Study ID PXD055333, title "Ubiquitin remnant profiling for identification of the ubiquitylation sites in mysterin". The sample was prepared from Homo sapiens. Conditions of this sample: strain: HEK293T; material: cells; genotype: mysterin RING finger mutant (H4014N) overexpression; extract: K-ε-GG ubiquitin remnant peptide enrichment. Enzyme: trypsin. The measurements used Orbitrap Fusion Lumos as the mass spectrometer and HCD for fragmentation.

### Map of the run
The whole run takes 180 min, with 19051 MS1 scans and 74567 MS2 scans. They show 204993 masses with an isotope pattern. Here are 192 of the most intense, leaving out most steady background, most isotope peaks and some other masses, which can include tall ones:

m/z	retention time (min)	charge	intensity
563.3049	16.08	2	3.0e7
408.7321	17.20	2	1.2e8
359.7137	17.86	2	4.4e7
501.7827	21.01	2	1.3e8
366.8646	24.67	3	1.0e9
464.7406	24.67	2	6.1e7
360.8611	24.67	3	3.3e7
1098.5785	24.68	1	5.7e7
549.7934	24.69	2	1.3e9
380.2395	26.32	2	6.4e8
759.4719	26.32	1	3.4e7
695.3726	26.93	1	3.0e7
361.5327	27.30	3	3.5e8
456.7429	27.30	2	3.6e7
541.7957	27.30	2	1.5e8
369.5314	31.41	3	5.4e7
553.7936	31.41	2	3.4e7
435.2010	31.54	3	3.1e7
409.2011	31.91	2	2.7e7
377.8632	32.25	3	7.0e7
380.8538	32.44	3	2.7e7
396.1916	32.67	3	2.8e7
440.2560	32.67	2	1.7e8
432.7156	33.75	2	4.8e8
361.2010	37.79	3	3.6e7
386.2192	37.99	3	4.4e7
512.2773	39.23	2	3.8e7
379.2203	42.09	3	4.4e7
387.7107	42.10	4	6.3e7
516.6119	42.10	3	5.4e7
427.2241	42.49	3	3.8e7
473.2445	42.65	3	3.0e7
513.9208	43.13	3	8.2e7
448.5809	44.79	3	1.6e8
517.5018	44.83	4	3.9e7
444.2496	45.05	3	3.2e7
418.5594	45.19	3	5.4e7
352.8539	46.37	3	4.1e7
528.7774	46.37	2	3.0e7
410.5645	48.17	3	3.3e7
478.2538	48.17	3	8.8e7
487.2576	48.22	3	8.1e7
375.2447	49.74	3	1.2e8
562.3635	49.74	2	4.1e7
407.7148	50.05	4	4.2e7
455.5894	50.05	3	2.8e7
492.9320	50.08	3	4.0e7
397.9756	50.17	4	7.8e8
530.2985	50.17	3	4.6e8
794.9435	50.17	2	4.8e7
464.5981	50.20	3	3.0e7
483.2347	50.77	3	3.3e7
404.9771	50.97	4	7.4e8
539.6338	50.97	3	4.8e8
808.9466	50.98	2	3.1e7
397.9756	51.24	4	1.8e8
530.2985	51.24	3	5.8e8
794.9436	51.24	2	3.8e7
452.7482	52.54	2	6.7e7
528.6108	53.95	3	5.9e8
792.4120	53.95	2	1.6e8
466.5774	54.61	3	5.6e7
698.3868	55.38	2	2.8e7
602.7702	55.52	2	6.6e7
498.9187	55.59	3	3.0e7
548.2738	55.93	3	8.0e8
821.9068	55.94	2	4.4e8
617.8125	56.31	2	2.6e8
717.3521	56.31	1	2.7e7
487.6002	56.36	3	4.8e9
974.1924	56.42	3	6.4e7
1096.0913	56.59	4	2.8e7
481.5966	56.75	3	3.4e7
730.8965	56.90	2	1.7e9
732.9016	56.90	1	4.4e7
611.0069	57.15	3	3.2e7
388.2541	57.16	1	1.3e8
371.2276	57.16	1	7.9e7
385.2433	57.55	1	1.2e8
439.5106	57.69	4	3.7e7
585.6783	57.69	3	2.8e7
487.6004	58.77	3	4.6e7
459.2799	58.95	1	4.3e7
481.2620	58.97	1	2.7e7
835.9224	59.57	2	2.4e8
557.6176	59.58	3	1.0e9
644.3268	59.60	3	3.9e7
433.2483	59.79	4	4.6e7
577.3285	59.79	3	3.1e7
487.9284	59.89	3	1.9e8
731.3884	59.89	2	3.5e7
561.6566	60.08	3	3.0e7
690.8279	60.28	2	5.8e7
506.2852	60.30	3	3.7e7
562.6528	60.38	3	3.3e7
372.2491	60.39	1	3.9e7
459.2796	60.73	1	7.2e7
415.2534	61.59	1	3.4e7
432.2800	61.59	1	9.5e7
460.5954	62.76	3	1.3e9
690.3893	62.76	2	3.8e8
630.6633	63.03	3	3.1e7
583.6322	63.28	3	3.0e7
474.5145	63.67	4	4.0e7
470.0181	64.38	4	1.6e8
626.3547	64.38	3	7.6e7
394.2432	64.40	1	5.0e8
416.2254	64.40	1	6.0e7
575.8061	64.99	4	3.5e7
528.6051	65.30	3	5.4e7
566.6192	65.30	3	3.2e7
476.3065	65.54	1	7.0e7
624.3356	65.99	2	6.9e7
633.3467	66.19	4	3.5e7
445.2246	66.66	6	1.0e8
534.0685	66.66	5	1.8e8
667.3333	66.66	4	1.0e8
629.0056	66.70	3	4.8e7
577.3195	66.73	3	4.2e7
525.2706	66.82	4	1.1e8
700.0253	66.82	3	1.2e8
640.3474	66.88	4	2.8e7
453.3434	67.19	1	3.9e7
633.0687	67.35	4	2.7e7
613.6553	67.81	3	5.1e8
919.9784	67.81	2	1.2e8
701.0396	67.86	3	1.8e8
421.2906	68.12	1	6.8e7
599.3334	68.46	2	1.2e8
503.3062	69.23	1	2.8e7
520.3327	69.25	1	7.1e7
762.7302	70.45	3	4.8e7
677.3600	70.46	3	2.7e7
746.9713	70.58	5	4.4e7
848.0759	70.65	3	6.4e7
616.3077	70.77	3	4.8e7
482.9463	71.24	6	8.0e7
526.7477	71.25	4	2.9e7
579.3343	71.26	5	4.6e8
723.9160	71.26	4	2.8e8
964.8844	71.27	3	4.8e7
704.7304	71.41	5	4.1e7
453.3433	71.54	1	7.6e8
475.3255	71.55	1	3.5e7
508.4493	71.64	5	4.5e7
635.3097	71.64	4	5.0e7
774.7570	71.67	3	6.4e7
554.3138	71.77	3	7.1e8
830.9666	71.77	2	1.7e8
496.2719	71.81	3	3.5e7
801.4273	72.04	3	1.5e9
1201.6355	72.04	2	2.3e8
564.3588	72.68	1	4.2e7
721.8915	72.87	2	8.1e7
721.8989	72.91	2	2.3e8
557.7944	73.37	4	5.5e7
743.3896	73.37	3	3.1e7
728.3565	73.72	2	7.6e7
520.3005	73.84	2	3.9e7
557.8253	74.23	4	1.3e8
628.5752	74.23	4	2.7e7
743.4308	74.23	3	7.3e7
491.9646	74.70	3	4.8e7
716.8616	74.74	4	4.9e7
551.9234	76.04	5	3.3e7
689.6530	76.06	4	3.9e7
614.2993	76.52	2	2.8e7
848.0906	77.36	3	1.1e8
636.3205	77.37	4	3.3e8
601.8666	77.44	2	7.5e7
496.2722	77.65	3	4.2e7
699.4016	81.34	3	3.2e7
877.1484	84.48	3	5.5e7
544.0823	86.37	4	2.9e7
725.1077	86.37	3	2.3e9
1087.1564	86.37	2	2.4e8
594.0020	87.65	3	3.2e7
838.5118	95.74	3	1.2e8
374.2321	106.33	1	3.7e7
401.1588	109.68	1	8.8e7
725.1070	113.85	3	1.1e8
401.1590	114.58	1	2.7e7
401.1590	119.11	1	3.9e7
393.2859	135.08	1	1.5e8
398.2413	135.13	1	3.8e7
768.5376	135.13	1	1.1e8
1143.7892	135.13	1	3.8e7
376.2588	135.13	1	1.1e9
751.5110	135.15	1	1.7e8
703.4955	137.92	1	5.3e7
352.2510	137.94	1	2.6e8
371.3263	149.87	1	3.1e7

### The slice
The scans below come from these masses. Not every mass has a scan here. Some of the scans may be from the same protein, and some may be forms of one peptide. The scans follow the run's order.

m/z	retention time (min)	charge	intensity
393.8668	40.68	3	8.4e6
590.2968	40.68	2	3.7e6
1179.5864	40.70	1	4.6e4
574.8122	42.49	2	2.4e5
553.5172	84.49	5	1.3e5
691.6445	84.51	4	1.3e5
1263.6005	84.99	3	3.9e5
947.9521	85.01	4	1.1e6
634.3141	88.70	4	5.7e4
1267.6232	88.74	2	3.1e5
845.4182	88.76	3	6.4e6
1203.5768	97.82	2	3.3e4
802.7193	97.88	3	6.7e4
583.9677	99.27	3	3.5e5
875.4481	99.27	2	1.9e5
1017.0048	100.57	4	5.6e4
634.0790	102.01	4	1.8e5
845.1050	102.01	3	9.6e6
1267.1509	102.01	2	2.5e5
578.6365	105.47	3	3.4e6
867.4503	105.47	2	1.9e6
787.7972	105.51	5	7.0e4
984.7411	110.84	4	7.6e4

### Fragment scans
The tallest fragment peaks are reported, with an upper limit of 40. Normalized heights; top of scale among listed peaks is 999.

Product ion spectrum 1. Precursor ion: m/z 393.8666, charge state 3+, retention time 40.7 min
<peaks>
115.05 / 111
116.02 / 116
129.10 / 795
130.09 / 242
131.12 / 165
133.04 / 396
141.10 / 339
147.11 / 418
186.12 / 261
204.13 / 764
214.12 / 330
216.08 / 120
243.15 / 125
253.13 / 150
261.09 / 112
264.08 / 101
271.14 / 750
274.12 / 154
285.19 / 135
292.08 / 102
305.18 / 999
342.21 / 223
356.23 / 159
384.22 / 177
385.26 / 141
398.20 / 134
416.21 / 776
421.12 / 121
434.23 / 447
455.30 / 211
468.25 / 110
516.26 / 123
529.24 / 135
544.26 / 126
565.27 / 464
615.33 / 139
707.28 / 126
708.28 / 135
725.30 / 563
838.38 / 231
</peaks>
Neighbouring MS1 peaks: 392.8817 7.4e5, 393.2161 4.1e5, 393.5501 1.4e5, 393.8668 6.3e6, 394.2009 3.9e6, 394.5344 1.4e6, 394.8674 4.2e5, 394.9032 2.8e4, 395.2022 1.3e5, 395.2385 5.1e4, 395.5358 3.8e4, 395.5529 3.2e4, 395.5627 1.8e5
Candidate: VK(gg)IC(cam)METGK (99%)
From: E3 ubiquitin-protein ligase RNF213 (RNF213, Q63HN8)
Annotation: y(1) = 147.11, y(2) = 204.13, y(3) = 305.18, y(4) = 434.23, y(5) = 565.27, y(6) = 725.30, y(7) = 838.38, b(2) = 342.21, b(3) = 455.30, b(4) = 615.33, y(1)-H2O = 129.10, y(1)-NH3 = 130.09, y(2)-H2O = 186.12, y(4)-H2O = 416.21, y(6)-H2O = 707.28, int. ME = 261.09, int. C(cam)M-CO = 264.08, int. IC(cam) = 274.12, int. C(cam)M = 292.08, int. K(gg)I = 356.23, int. C(cam)ME = 421.12, int. K(gg)IC(cam) = 516.26, immonium C(cam) = 133.04

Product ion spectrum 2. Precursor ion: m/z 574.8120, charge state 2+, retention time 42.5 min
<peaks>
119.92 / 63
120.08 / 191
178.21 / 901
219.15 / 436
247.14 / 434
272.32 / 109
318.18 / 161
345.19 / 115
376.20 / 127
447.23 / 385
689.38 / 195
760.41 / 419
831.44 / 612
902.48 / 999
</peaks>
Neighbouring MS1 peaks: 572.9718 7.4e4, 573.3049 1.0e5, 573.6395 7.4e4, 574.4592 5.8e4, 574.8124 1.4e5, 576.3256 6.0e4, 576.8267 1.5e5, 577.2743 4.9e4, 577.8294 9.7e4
Candidate: VFAAAK(gg)ASNR (99%)
From: E3 ubiquitin-protein ligase RNF213 (RNF213, Q63HN8)
Annotation: y(3) = 376.20, y(4) = 447.23, y(5) = 689.38, y(5) 2+ = 345.19, y(6) = 760.41, y(7) = 831.44, y(8) = 902.48, b(2) = 247.14, b(3) = 318.18, a(2) = 219.15, immonium F = 120.08

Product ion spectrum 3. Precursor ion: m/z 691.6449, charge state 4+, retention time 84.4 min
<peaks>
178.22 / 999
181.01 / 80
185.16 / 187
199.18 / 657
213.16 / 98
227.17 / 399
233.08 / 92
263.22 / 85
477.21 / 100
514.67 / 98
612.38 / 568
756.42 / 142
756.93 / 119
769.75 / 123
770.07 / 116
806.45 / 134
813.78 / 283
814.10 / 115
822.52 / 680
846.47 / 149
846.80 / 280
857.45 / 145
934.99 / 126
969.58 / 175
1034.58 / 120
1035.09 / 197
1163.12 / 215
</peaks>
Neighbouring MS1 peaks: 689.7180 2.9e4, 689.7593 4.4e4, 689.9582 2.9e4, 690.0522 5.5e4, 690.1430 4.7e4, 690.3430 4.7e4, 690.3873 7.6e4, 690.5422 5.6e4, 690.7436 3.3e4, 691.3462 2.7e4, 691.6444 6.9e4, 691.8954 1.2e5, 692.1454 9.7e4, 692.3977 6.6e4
Candidate: LIVIEEK(gg)DVVYK(gg)HFPIPLINR (35%); else something unlisted (65%)
From: E3 ubiquitin-protein ligase RNF213 (RNF213, Q63HN8), if the peptide is right
Annotation: y(5) = 612.38, y(7) = 822.52, y(8) = 969.58, y(11) 2+ = 756.42, y(17) 2+ = 1163.12, y(19) 3+ = 846.47, b(2) = 227.17, a(2) = 199.18, int. IV-CO = 185.16, int. IV = 213.16

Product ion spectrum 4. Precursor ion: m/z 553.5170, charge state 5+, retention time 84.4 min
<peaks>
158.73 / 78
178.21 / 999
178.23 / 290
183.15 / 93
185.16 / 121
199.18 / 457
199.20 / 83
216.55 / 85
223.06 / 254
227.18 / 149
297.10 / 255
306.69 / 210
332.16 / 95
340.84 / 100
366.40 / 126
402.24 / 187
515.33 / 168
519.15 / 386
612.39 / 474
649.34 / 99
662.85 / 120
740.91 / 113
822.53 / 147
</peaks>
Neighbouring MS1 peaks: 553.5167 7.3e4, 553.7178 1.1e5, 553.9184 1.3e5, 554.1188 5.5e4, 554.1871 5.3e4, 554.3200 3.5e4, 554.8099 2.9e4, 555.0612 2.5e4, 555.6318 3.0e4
Candidate: LIVIEEK(gg)DVVYK(gg)HFPIPLINR (35%); else something unlisted (65%)
From: E3 ubiquitin-protein ligase RNF213 (RNF213, Q63HN8), if the peptide is right
Annotation: y(3) = 402.24, y(4) = 515.33, y(5) = 612.39, y(5) 2+ = 306.69, y(7) = 822.53, b(2) = 227.18, a(2) = 199.18

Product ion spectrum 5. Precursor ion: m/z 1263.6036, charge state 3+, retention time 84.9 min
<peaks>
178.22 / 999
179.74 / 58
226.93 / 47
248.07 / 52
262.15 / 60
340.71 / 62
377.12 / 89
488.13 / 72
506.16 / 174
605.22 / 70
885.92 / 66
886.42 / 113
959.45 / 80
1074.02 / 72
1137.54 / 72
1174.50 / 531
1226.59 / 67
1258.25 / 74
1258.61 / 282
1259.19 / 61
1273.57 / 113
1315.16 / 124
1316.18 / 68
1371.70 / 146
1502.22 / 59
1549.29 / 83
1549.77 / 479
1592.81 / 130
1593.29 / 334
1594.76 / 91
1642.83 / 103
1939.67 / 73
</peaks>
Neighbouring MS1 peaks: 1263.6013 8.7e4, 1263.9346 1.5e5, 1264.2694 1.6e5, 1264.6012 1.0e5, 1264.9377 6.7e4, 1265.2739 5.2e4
Candidate: C(cam)SEEVSPMQLIK(gg)QNIFGPSQKVPGGEQEDAESR (85%); else something unlisted (15%)
From: E3 ubiquitin-protein ligase RNF213 (RNF213, Q63HN8)
Annotation: y(2) = 262.15, y(11) = 1174.50, y(12) = 1273.57, y(17) 2+ = 885.92, y(18) 2+ = 959.45, y(27) 2+ = 1549.29, y(28) 2+ = 1592.81, b(2) = 248.07, b(3) = 377.12, b(4) = 506.16, b(5) = 605.22, b(21) 2+ = 1258.61, y(17) 2+ iso1 = 886.42

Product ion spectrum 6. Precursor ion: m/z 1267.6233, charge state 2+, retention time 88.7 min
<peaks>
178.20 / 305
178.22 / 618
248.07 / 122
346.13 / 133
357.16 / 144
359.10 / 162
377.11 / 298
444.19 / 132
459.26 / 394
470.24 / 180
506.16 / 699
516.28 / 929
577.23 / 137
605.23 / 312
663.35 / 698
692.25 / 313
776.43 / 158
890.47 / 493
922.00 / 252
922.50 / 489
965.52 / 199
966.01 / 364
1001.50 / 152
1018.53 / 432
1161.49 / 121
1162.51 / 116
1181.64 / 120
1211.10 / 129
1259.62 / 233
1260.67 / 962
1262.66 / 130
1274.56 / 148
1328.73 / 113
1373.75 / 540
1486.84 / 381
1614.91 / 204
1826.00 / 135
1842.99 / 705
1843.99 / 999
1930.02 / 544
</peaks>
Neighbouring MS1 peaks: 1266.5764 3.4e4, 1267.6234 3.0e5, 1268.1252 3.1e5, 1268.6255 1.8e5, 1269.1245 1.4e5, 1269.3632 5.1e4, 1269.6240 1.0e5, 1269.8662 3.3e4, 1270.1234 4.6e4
Compared with scan 5, the neutral mass is about 1254.56 Da lighter. Shared peaks include scan 5's b(2), b(3), b(4) and b(5). Shifted by that mass, divided by the ion's charge: that scan's y(27) 2+ to 922.00 (y(15) 2+ here), y(28) 2+ to 965.52 (y(16) 2+ here).
Candidate: C(cam)SEEVSPMQLIK(gg)QNIFGPSQK (99%)
From: E3 ubiquitin-protein ligase RNF213 (RNF213, Q63HN8)
Annotation: y(4) = 459.26, y(5) = 516.28, y(6) = 663.35, y(7) = 776.43, y(8) = 890.47, y(9) = 1018.53, y(10) = 1260.67, y(11) = 1373.75, y(12) = 1486.84, y(13) = 1614.91, y(15) = 1842.99, y(15) 2+ = 922.00, y(16) = 1930.02, y(16) 2+ = 965.52, b(2) = 248.07, b(3) = 377.11, b(4) = 506.16, b(5) = 605.23, b(6) = 692.25, b(10) = 1161.49, y(9)-NH3 = 1001.50, b(3)-H2O = 359.10, a(5) = 577.23, int. SEE = 346.13, int. PMQ = 357.16, int. SPMQ = 444.19, int. PMQL = 470.24, y(15) 2+ iso1 = 922.50, y(16) 2+ iso1 = 966.01, y(15) iso1 = 1843.99

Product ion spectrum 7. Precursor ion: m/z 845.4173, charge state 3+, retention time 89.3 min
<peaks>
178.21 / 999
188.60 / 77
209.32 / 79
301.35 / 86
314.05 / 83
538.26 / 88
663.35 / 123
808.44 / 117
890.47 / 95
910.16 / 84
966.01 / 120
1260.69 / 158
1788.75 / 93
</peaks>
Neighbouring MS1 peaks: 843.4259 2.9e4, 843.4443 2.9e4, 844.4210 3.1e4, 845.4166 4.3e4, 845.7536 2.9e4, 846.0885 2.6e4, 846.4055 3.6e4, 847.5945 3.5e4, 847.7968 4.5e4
Same neutral mass as scan 6, at another charge. The peaks in common include that scan's y(6), y(8) and y(10).
Candidate: C(cam)SEEVSPMQLIK(gg)QNIFGPSQK (60%); else something unlisted (40%)
From: E3 ubiquitin-protein ligase RNF213 (RNF213, Q63HN8), if the peptide is right
Annotation: y(6) = 663.35, y(8) = 890.47, y(10) = 1260.69

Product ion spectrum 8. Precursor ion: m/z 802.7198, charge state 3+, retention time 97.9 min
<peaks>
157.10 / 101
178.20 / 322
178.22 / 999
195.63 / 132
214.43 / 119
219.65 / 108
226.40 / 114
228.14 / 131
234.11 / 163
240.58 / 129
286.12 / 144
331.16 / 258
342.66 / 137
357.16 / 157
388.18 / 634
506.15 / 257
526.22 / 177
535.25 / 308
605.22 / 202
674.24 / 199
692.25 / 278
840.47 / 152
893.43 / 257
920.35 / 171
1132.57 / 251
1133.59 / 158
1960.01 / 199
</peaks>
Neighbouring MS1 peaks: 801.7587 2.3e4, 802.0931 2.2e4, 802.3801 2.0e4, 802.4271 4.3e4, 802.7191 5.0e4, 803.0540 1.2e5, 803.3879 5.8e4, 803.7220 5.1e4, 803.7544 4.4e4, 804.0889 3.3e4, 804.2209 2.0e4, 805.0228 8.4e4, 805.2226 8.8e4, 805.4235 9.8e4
Compared with scan 6, this peptide measures about 128.09 Da lighter. Recurring here: scan 6's b(4), b(5) and b(6). Shifted by that mass: that scan's y(4) to 331.16 (y(3) here), y(5) to 388.18 (y(4) here), y(6) to 535.25 (y(5) here), y(10) to 1132.57 (y(9) here).
Candidate: C(cam)SEEVSPMQLIK(gg)QNIFGPSQ (90%)
From: E3 ubiquitin-protein ligase RNF213 (RNF213, Q63HN8)
Annotation: y(2) = 234.11, y(3) = 331.16, y(4) = 388.18, y(5) = 535.25, y(9) = 1132.57, b(4) = 506.15, b(5) = 605.22, b(6) = 692.25, b(8) = 920.35, b(6)-H2O = 674.24, int. NI = 228.14, int. PMQ = 357.16

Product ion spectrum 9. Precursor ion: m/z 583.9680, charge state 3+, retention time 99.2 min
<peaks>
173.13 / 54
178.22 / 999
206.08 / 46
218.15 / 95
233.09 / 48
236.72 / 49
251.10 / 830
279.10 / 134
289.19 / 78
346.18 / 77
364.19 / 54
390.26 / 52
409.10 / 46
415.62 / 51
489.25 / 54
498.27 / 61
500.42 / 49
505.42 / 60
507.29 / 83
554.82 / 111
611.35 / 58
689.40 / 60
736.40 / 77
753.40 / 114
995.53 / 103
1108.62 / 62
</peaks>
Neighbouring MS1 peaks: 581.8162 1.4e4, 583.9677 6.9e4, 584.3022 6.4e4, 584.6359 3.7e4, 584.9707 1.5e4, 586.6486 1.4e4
Candidate: DYYSLIK(gg)M(ox)VFAAAK (99%)
From: E3 ubiquitin-protein ligase RNF213 (RNF213, Q63HN8)
Annotation: y(2) = 218.15, y(3) = 289.19, y(5) = 507.29, y(7) = 753.40, y(8) = 995.53, y(8) 2+ = 498.27, y(9) = 1108.62, y(9) 2+ = 554.82, y(10) 2+ = 611.35, y(12) 2+ = 736.40, b(2) = 279.10, a(2) = 251.10, int. YSL-H2O = 346.18, int. YSL = 364.19

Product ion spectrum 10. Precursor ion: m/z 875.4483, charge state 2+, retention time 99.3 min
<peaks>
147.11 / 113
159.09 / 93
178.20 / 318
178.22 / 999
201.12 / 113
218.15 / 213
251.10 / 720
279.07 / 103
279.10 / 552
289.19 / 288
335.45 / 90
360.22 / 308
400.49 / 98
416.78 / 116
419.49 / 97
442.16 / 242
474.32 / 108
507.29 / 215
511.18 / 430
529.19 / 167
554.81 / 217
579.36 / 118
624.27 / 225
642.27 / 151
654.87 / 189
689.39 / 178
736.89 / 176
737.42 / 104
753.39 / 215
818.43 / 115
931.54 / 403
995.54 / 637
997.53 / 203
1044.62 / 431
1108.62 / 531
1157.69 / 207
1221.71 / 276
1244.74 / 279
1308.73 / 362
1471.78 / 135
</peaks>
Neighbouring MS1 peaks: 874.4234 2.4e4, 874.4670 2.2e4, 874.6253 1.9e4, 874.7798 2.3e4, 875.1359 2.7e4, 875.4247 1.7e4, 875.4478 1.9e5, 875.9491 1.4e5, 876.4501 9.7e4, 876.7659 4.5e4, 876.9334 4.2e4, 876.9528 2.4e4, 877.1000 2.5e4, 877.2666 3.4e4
The same neutral mass as scan 9, at another charge and at about the same time. Shared peaks include that scan's b(2), y(2), y(3), y(5), y(7), y(8), y(9) and y(9) 2+.
Candidate: DYYSLIK(gg)M(ox)VFAAAK (99%)
From: E3 ubiquitin-protein ligase RNF213 (RNF213, Q63HN8)
Annotation: y(1) = 147.11, y(2) = 218.15, y(3) = 289.19, y(4) = 360.22, y(5) = 507.29, y(7) = 753.39, y(8) = 995.54, y(9) = 1108.62, y(9) 2+ = 554.81, y(10) = 1221.71, y(11) = 1308.73, y(11) 2+ = 654.87, y(12) = 1471.78, b(2) = 279.10, b(3) = 442.16, b(4) = 529.19, b(5) = 642.27, y(2)-NH3 = 201.12, y(8)-CH4SO = 931.54, y(9)-CH4SO = 1044.62, y(11)-CH4SO = 1244.74, b(4)-H2O = 511.18, b(5)-H2O = 624.27, a(2) = 251.10

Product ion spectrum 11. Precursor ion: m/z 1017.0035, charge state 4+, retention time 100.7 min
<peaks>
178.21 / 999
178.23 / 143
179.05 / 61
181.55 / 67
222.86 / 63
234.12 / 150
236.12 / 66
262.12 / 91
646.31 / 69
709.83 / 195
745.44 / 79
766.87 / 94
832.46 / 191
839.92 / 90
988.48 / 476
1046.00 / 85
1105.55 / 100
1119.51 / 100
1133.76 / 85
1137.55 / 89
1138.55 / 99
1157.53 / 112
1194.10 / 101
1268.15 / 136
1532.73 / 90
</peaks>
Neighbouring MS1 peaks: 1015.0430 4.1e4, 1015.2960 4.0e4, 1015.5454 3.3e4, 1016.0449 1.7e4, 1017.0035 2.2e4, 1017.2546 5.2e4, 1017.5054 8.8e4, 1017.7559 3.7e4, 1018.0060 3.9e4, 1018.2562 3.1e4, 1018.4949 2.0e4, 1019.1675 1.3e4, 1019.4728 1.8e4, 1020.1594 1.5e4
Candidate: NFSGK(gg)DDIQALDIFLANLPEAK(gg)C(cam)SEEVSPM(ox)QLIK (30%); else something unlisted (70%)
From: E3 ubiquitin-protein ligase RNF213 (RNF213, Q63HN8), if the peptide is right
Annotation: y(6) = 745.44, y(7) = 832.46, y(16) 2+ = 988.48, y(19) 2+ = 1137.55, b(2) = 262.12, b(9) = 1119.51, b(12) 2+ = 709.83, b(14) 2+ = 839.92, b(21) 2+ = 1194.10, a(2) = 234.12

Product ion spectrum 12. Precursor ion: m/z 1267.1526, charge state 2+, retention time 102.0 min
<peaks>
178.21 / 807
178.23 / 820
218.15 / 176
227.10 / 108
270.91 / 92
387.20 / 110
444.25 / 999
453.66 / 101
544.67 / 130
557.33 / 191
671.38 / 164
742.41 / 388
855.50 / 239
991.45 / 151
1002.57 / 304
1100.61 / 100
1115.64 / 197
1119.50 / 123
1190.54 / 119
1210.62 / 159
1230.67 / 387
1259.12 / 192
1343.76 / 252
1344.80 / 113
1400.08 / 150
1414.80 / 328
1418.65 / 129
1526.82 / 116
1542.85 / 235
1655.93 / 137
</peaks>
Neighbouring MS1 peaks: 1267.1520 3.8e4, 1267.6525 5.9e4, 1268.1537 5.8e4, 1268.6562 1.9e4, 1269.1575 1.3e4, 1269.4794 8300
Candidate: NFSGK(gg)DDIQALDIFLANLPEAK (99%)
From: E3 ubiquitin-protein ligase RNF213 (RNF213, Q63HN8)
Annotation: y(2) = 218.15, y(4) = 444.25, y(5) = 557.33, y(6) = 671.38, y(7) = 742.41, y(8) = 855.50, y(9) = 1002.57, y(10) = 1115.64, y(11) = 1230.67, y(12) = 1343.76, y(13) = 1414.80, y(14) = 1542.85, y(15) = 1655.93, b(8) = 991.45, b(9) = 1119.50, b(10) = 1190.54, b(12) = 1418.65, int. PE = 227.10, int. SGK(gg) = 387.20

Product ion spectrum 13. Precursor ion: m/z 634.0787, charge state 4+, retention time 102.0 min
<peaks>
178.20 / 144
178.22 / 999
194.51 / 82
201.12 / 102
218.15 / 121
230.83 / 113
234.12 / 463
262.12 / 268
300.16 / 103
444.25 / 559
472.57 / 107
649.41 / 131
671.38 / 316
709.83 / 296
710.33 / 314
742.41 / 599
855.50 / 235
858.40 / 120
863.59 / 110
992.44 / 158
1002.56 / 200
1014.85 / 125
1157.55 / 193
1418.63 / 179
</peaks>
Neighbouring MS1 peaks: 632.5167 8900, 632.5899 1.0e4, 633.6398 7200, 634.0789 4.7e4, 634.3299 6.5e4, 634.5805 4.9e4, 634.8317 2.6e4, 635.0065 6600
Same neutral mass as scan 12, at another charge and at about the same time. The peaks in common include scan 12's y(2), y(4), y(6), y(7), y(8) and y(9).
Candidate: NFSGK(gg)DDIQALDIFLANLPEAK (90%)
From: E3 ubiquitin-protein ligase RNF213 (RNF213, Q63HN8)
Annotation: y(2) = 218.15, y(4) = 444.25, y(6) = 671.38, y(7) = 742.41, y(8) = 855.50, y(9) = 1002.56, b(2) = 262.12, b(12) 2+ = 709.83, y(2)-NH3 = 201.12, a(2) = 234.12, int. ALD = 300.16, b(12) 2+ iso1 = 710.33

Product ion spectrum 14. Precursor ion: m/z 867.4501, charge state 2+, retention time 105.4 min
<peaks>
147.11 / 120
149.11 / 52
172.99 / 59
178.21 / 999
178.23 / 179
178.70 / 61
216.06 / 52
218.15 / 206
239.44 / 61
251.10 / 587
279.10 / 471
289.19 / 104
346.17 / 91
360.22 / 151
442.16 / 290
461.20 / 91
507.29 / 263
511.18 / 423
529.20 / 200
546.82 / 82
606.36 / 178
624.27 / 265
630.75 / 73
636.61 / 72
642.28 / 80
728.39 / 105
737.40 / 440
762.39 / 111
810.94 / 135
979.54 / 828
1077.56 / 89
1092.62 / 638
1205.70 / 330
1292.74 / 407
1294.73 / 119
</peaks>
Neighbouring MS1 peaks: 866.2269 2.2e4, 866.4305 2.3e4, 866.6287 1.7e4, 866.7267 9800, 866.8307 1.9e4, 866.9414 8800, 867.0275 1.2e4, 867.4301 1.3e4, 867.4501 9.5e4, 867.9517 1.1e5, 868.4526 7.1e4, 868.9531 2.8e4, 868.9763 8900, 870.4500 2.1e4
Against scan 10, this peptide measures about 16.00 Da lighter. Shared peaks include that scan's b(3), b(4), b(5), y(1), y(2), y(3), y(4) and y(5). Moved by the same mass, divided by the ion's charge: scan 10's y(7) to 737.40, y(8) to 979.54, y(9) to 1092.62, y(9) 2+ to 546.82, y(10) to 1205.70.
Candidate: DYYSLIK(gg)MVFAAAK (99%)
From: E3 ubiquitin-protein ligase RNF213 (RNF213, Q63HN8)
Annotation: y(1) = 147.11, y(2) = 218.15, y(3) = 289.19, y(4) = 360.22, y(5) = 507.29, y(6) = 606.36, y(7) = 737.40, y(8) = 979.54, y(9) = 1092.62, y(9) 2+ = 546.82, y(10) = 1205.70, y(11) = 1292.74, b(2) = 279.10, b(3) = 442.16, b(4) = 529.20, b(5) = 642.28, b(4)-H2O = 511.18, b(5)-H2O = 624.27, a(2) = 251.10

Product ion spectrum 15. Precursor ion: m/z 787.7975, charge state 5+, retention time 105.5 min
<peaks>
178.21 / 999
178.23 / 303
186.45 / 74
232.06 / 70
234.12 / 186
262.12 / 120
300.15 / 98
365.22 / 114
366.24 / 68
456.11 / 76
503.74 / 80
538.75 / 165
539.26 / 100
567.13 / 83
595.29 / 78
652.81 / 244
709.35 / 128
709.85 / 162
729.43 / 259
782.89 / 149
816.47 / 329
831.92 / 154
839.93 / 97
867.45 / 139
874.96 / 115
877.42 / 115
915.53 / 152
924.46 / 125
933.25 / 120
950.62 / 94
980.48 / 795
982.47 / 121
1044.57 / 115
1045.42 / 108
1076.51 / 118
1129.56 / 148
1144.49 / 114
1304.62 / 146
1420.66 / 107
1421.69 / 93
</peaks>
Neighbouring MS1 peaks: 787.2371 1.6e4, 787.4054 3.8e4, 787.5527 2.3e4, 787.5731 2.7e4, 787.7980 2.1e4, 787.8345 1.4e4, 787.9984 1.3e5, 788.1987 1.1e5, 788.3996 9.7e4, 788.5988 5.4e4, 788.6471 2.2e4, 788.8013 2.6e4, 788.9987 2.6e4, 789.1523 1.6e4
Candidate: NFSGKDDIQALDIFLANLPEAK(gg)C(cam)SEEVSPMQLIK (90%)
From: E3 ubiquitin-protein ligase RNF213 (RNF213, Q63HN8)
Annotation: y(6) = 729.43, y(6) 2+ = 365.22, y(7) = 816.47, y(8) = 915.53, y(9) = 1044.57, y(12) = 1420.66, y(13) 2+ = 831.92, y(16) 2+ = 980.48, y(19) 2+ = 1129.56, b(2) = 262.12, b(8) = 877.42, b(10) = 1076.51, b(10) 2+ = 538.75, b(11) 2+ = 595.29, b(12) = 1304.62, b(12) 2+ = 652.81, b(13) 2+ = 709.35, b(14) 2+ = 782.89, b(16) 2+ = 874.96, a(2) = 234.12, b(13) 2+ iso1 = 709.85

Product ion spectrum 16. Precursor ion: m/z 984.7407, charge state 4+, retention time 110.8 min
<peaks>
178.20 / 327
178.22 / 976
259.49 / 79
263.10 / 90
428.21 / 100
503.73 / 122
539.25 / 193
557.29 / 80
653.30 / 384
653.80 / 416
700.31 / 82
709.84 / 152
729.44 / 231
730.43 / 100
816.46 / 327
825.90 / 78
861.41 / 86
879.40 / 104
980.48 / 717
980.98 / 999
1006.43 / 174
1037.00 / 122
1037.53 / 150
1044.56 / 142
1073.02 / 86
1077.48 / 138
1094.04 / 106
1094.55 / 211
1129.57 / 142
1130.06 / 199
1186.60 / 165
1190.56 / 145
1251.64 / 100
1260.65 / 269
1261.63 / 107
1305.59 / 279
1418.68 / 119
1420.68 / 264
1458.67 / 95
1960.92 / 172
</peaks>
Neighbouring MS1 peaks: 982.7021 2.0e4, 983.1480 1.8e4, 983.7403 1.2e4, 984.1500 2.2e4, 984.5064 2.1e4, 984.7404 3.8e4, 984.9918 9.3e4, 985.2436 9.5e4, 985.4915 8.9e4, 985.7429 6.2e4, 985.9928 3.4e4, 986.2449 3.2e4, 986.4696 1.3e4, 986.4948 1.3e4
Against scan 15, this peptide measures about 0.98 Da heavier. The peaks in common include that scan's y(6), y(7), y(9) and y(12). Shifted by that mass, divided by the ion's charge: scan 15's b(13) 2+ to 709.84 (b(12) 2+ here).
Candidate: NFSGK(gg)DDIQALDIFLAN(deam)LPEAKC(cam)SEEVSPMQLIK (85%); else N(deam)FSGK(gg)DDIQALDIFLANLPEAKC(cam)SEEVSPMQLIK (5%)
From: E3 ubiquitin-protein ligase RNF213 (RNF213, Q63HN8)
Annotation under the best match: y(6) = 729.44, y(7) = 816.46, y(9) = 1044.56, y(11) = 1260.65, y(12) = 1420.68, y(18) 2+ = 1037.53, y(19) 2+ = 1073.02, y(20) 2+ = 1129.57, b(10) = 1190.56, b(12) = 1418.68, b(12) 2+ = 709.84, b(19) 2+ = 1094.55, b(17)-NH3 = 1960.92, b(17)-NH3 2+ = 980.98, b(18)-H2O 2+ = 1037.00, p-NH3 4+ = 980.48, int. DIQA = 428.21

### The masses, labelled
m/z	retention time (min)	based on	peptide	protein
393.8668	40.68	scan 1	VK(gg)IC(cam)METGK	RNF213
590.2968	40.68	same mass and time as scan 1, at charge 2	VK(gg)IC(cam)METGK	RNF213
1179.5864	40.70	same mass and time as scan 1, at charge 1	VK(gg)IC(cam)METGK	RNF213
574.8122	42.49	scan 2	VFAAAK(gg)ASNR	RNF213
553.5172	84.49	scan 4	LIVIEEK(gg)DVVYK(gg)HFPIPLINR (only a guess)	RNF213, if the peptide is right
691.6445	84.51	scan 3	LIVIEEK(gg)DVVYK(gg)HFPIPLINR (only a guess)	RNF213, if the peptide is right
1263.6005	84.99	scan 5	C(cam)SEEVSPMQLIK(gg)QNIFGPSQKVPGGEQEDAESR	RNF213
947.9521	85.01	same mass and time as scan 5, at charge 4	C(cam)SEEVSPMQLIK(gg)QNIFGPSQKVPGGEQEDAESR	RNF213
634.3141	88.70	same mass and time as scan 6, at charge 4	C(cam)SEEVSPMQLIK(gg)QNIFGPSQK	RNF213
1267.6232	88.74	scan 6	C(cam)SEEVSPMQLIK(gg)QNIFGPSQK	RNF213
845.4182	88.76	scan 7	C(cam)SEEVSPMQLIK(gg)QNIFGPSQK (uncertain)	RNF213, if the peptide is right
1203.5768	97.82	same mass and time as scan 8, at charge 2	C(cam)SEEVSPMQLIK(gg)QNIFGPSQ	RNF213
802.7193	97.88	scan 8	C(cam)SEEVSPMQLIK(gg)QNIFGPSQ	RNF213
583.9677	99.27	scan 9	DYYSLIK(gg)M(ox)VFAAAK	RNF213
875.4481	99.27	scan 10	DYYSLIK(gg)M(ox)VFAAAK	RNF213
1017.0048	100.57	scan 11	NFSGK(gg)DDIQALDIFLANLPEAK(gg)C(cam)SEEVSPM(ox)QLIK (only a guess)	RNF213, if the peptide is right
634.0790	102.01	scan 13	NFSGK(gg)DDIQALDIFLANLPEAK	RNF213
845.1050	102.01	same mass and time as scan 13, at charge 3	NFSGK(gg)DDIQALDIFLANLPEAK	RNF213
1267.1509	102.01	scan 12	NFSGK(gg)DDIQALDIFLANLPEAK	RNF213
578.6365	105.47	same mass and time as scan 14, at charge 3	DYYSLIK(gg)MVFAAAK	RNF213
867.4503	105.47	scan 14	DYYSLIK(gg)MVFAAAK	RNF213
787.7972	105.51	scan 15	NFSGKDDIQALDIFLANLPEAK(gg)C(cam)SEEVSPMQLIK	RNF213
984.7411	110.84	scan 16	NFSGK(gg)DDIQALDIFLAN(deam)LPEAKC(cam)SEEVSPMQLIK	RNF213

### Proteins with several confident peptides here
- Scans 1, 2, 5, 6, 8, 9, 10, 12, 13, 14, 15 and 16: 8 peptides of E3 ubiquitin-protein ligase RNF213 (RNF213, Q63HN8). These scans cover residues 2955-2972, 2986-3040 and 3090-3098 of its 5207 residues. Scans 3, 4, 7 and 11 may belong here too.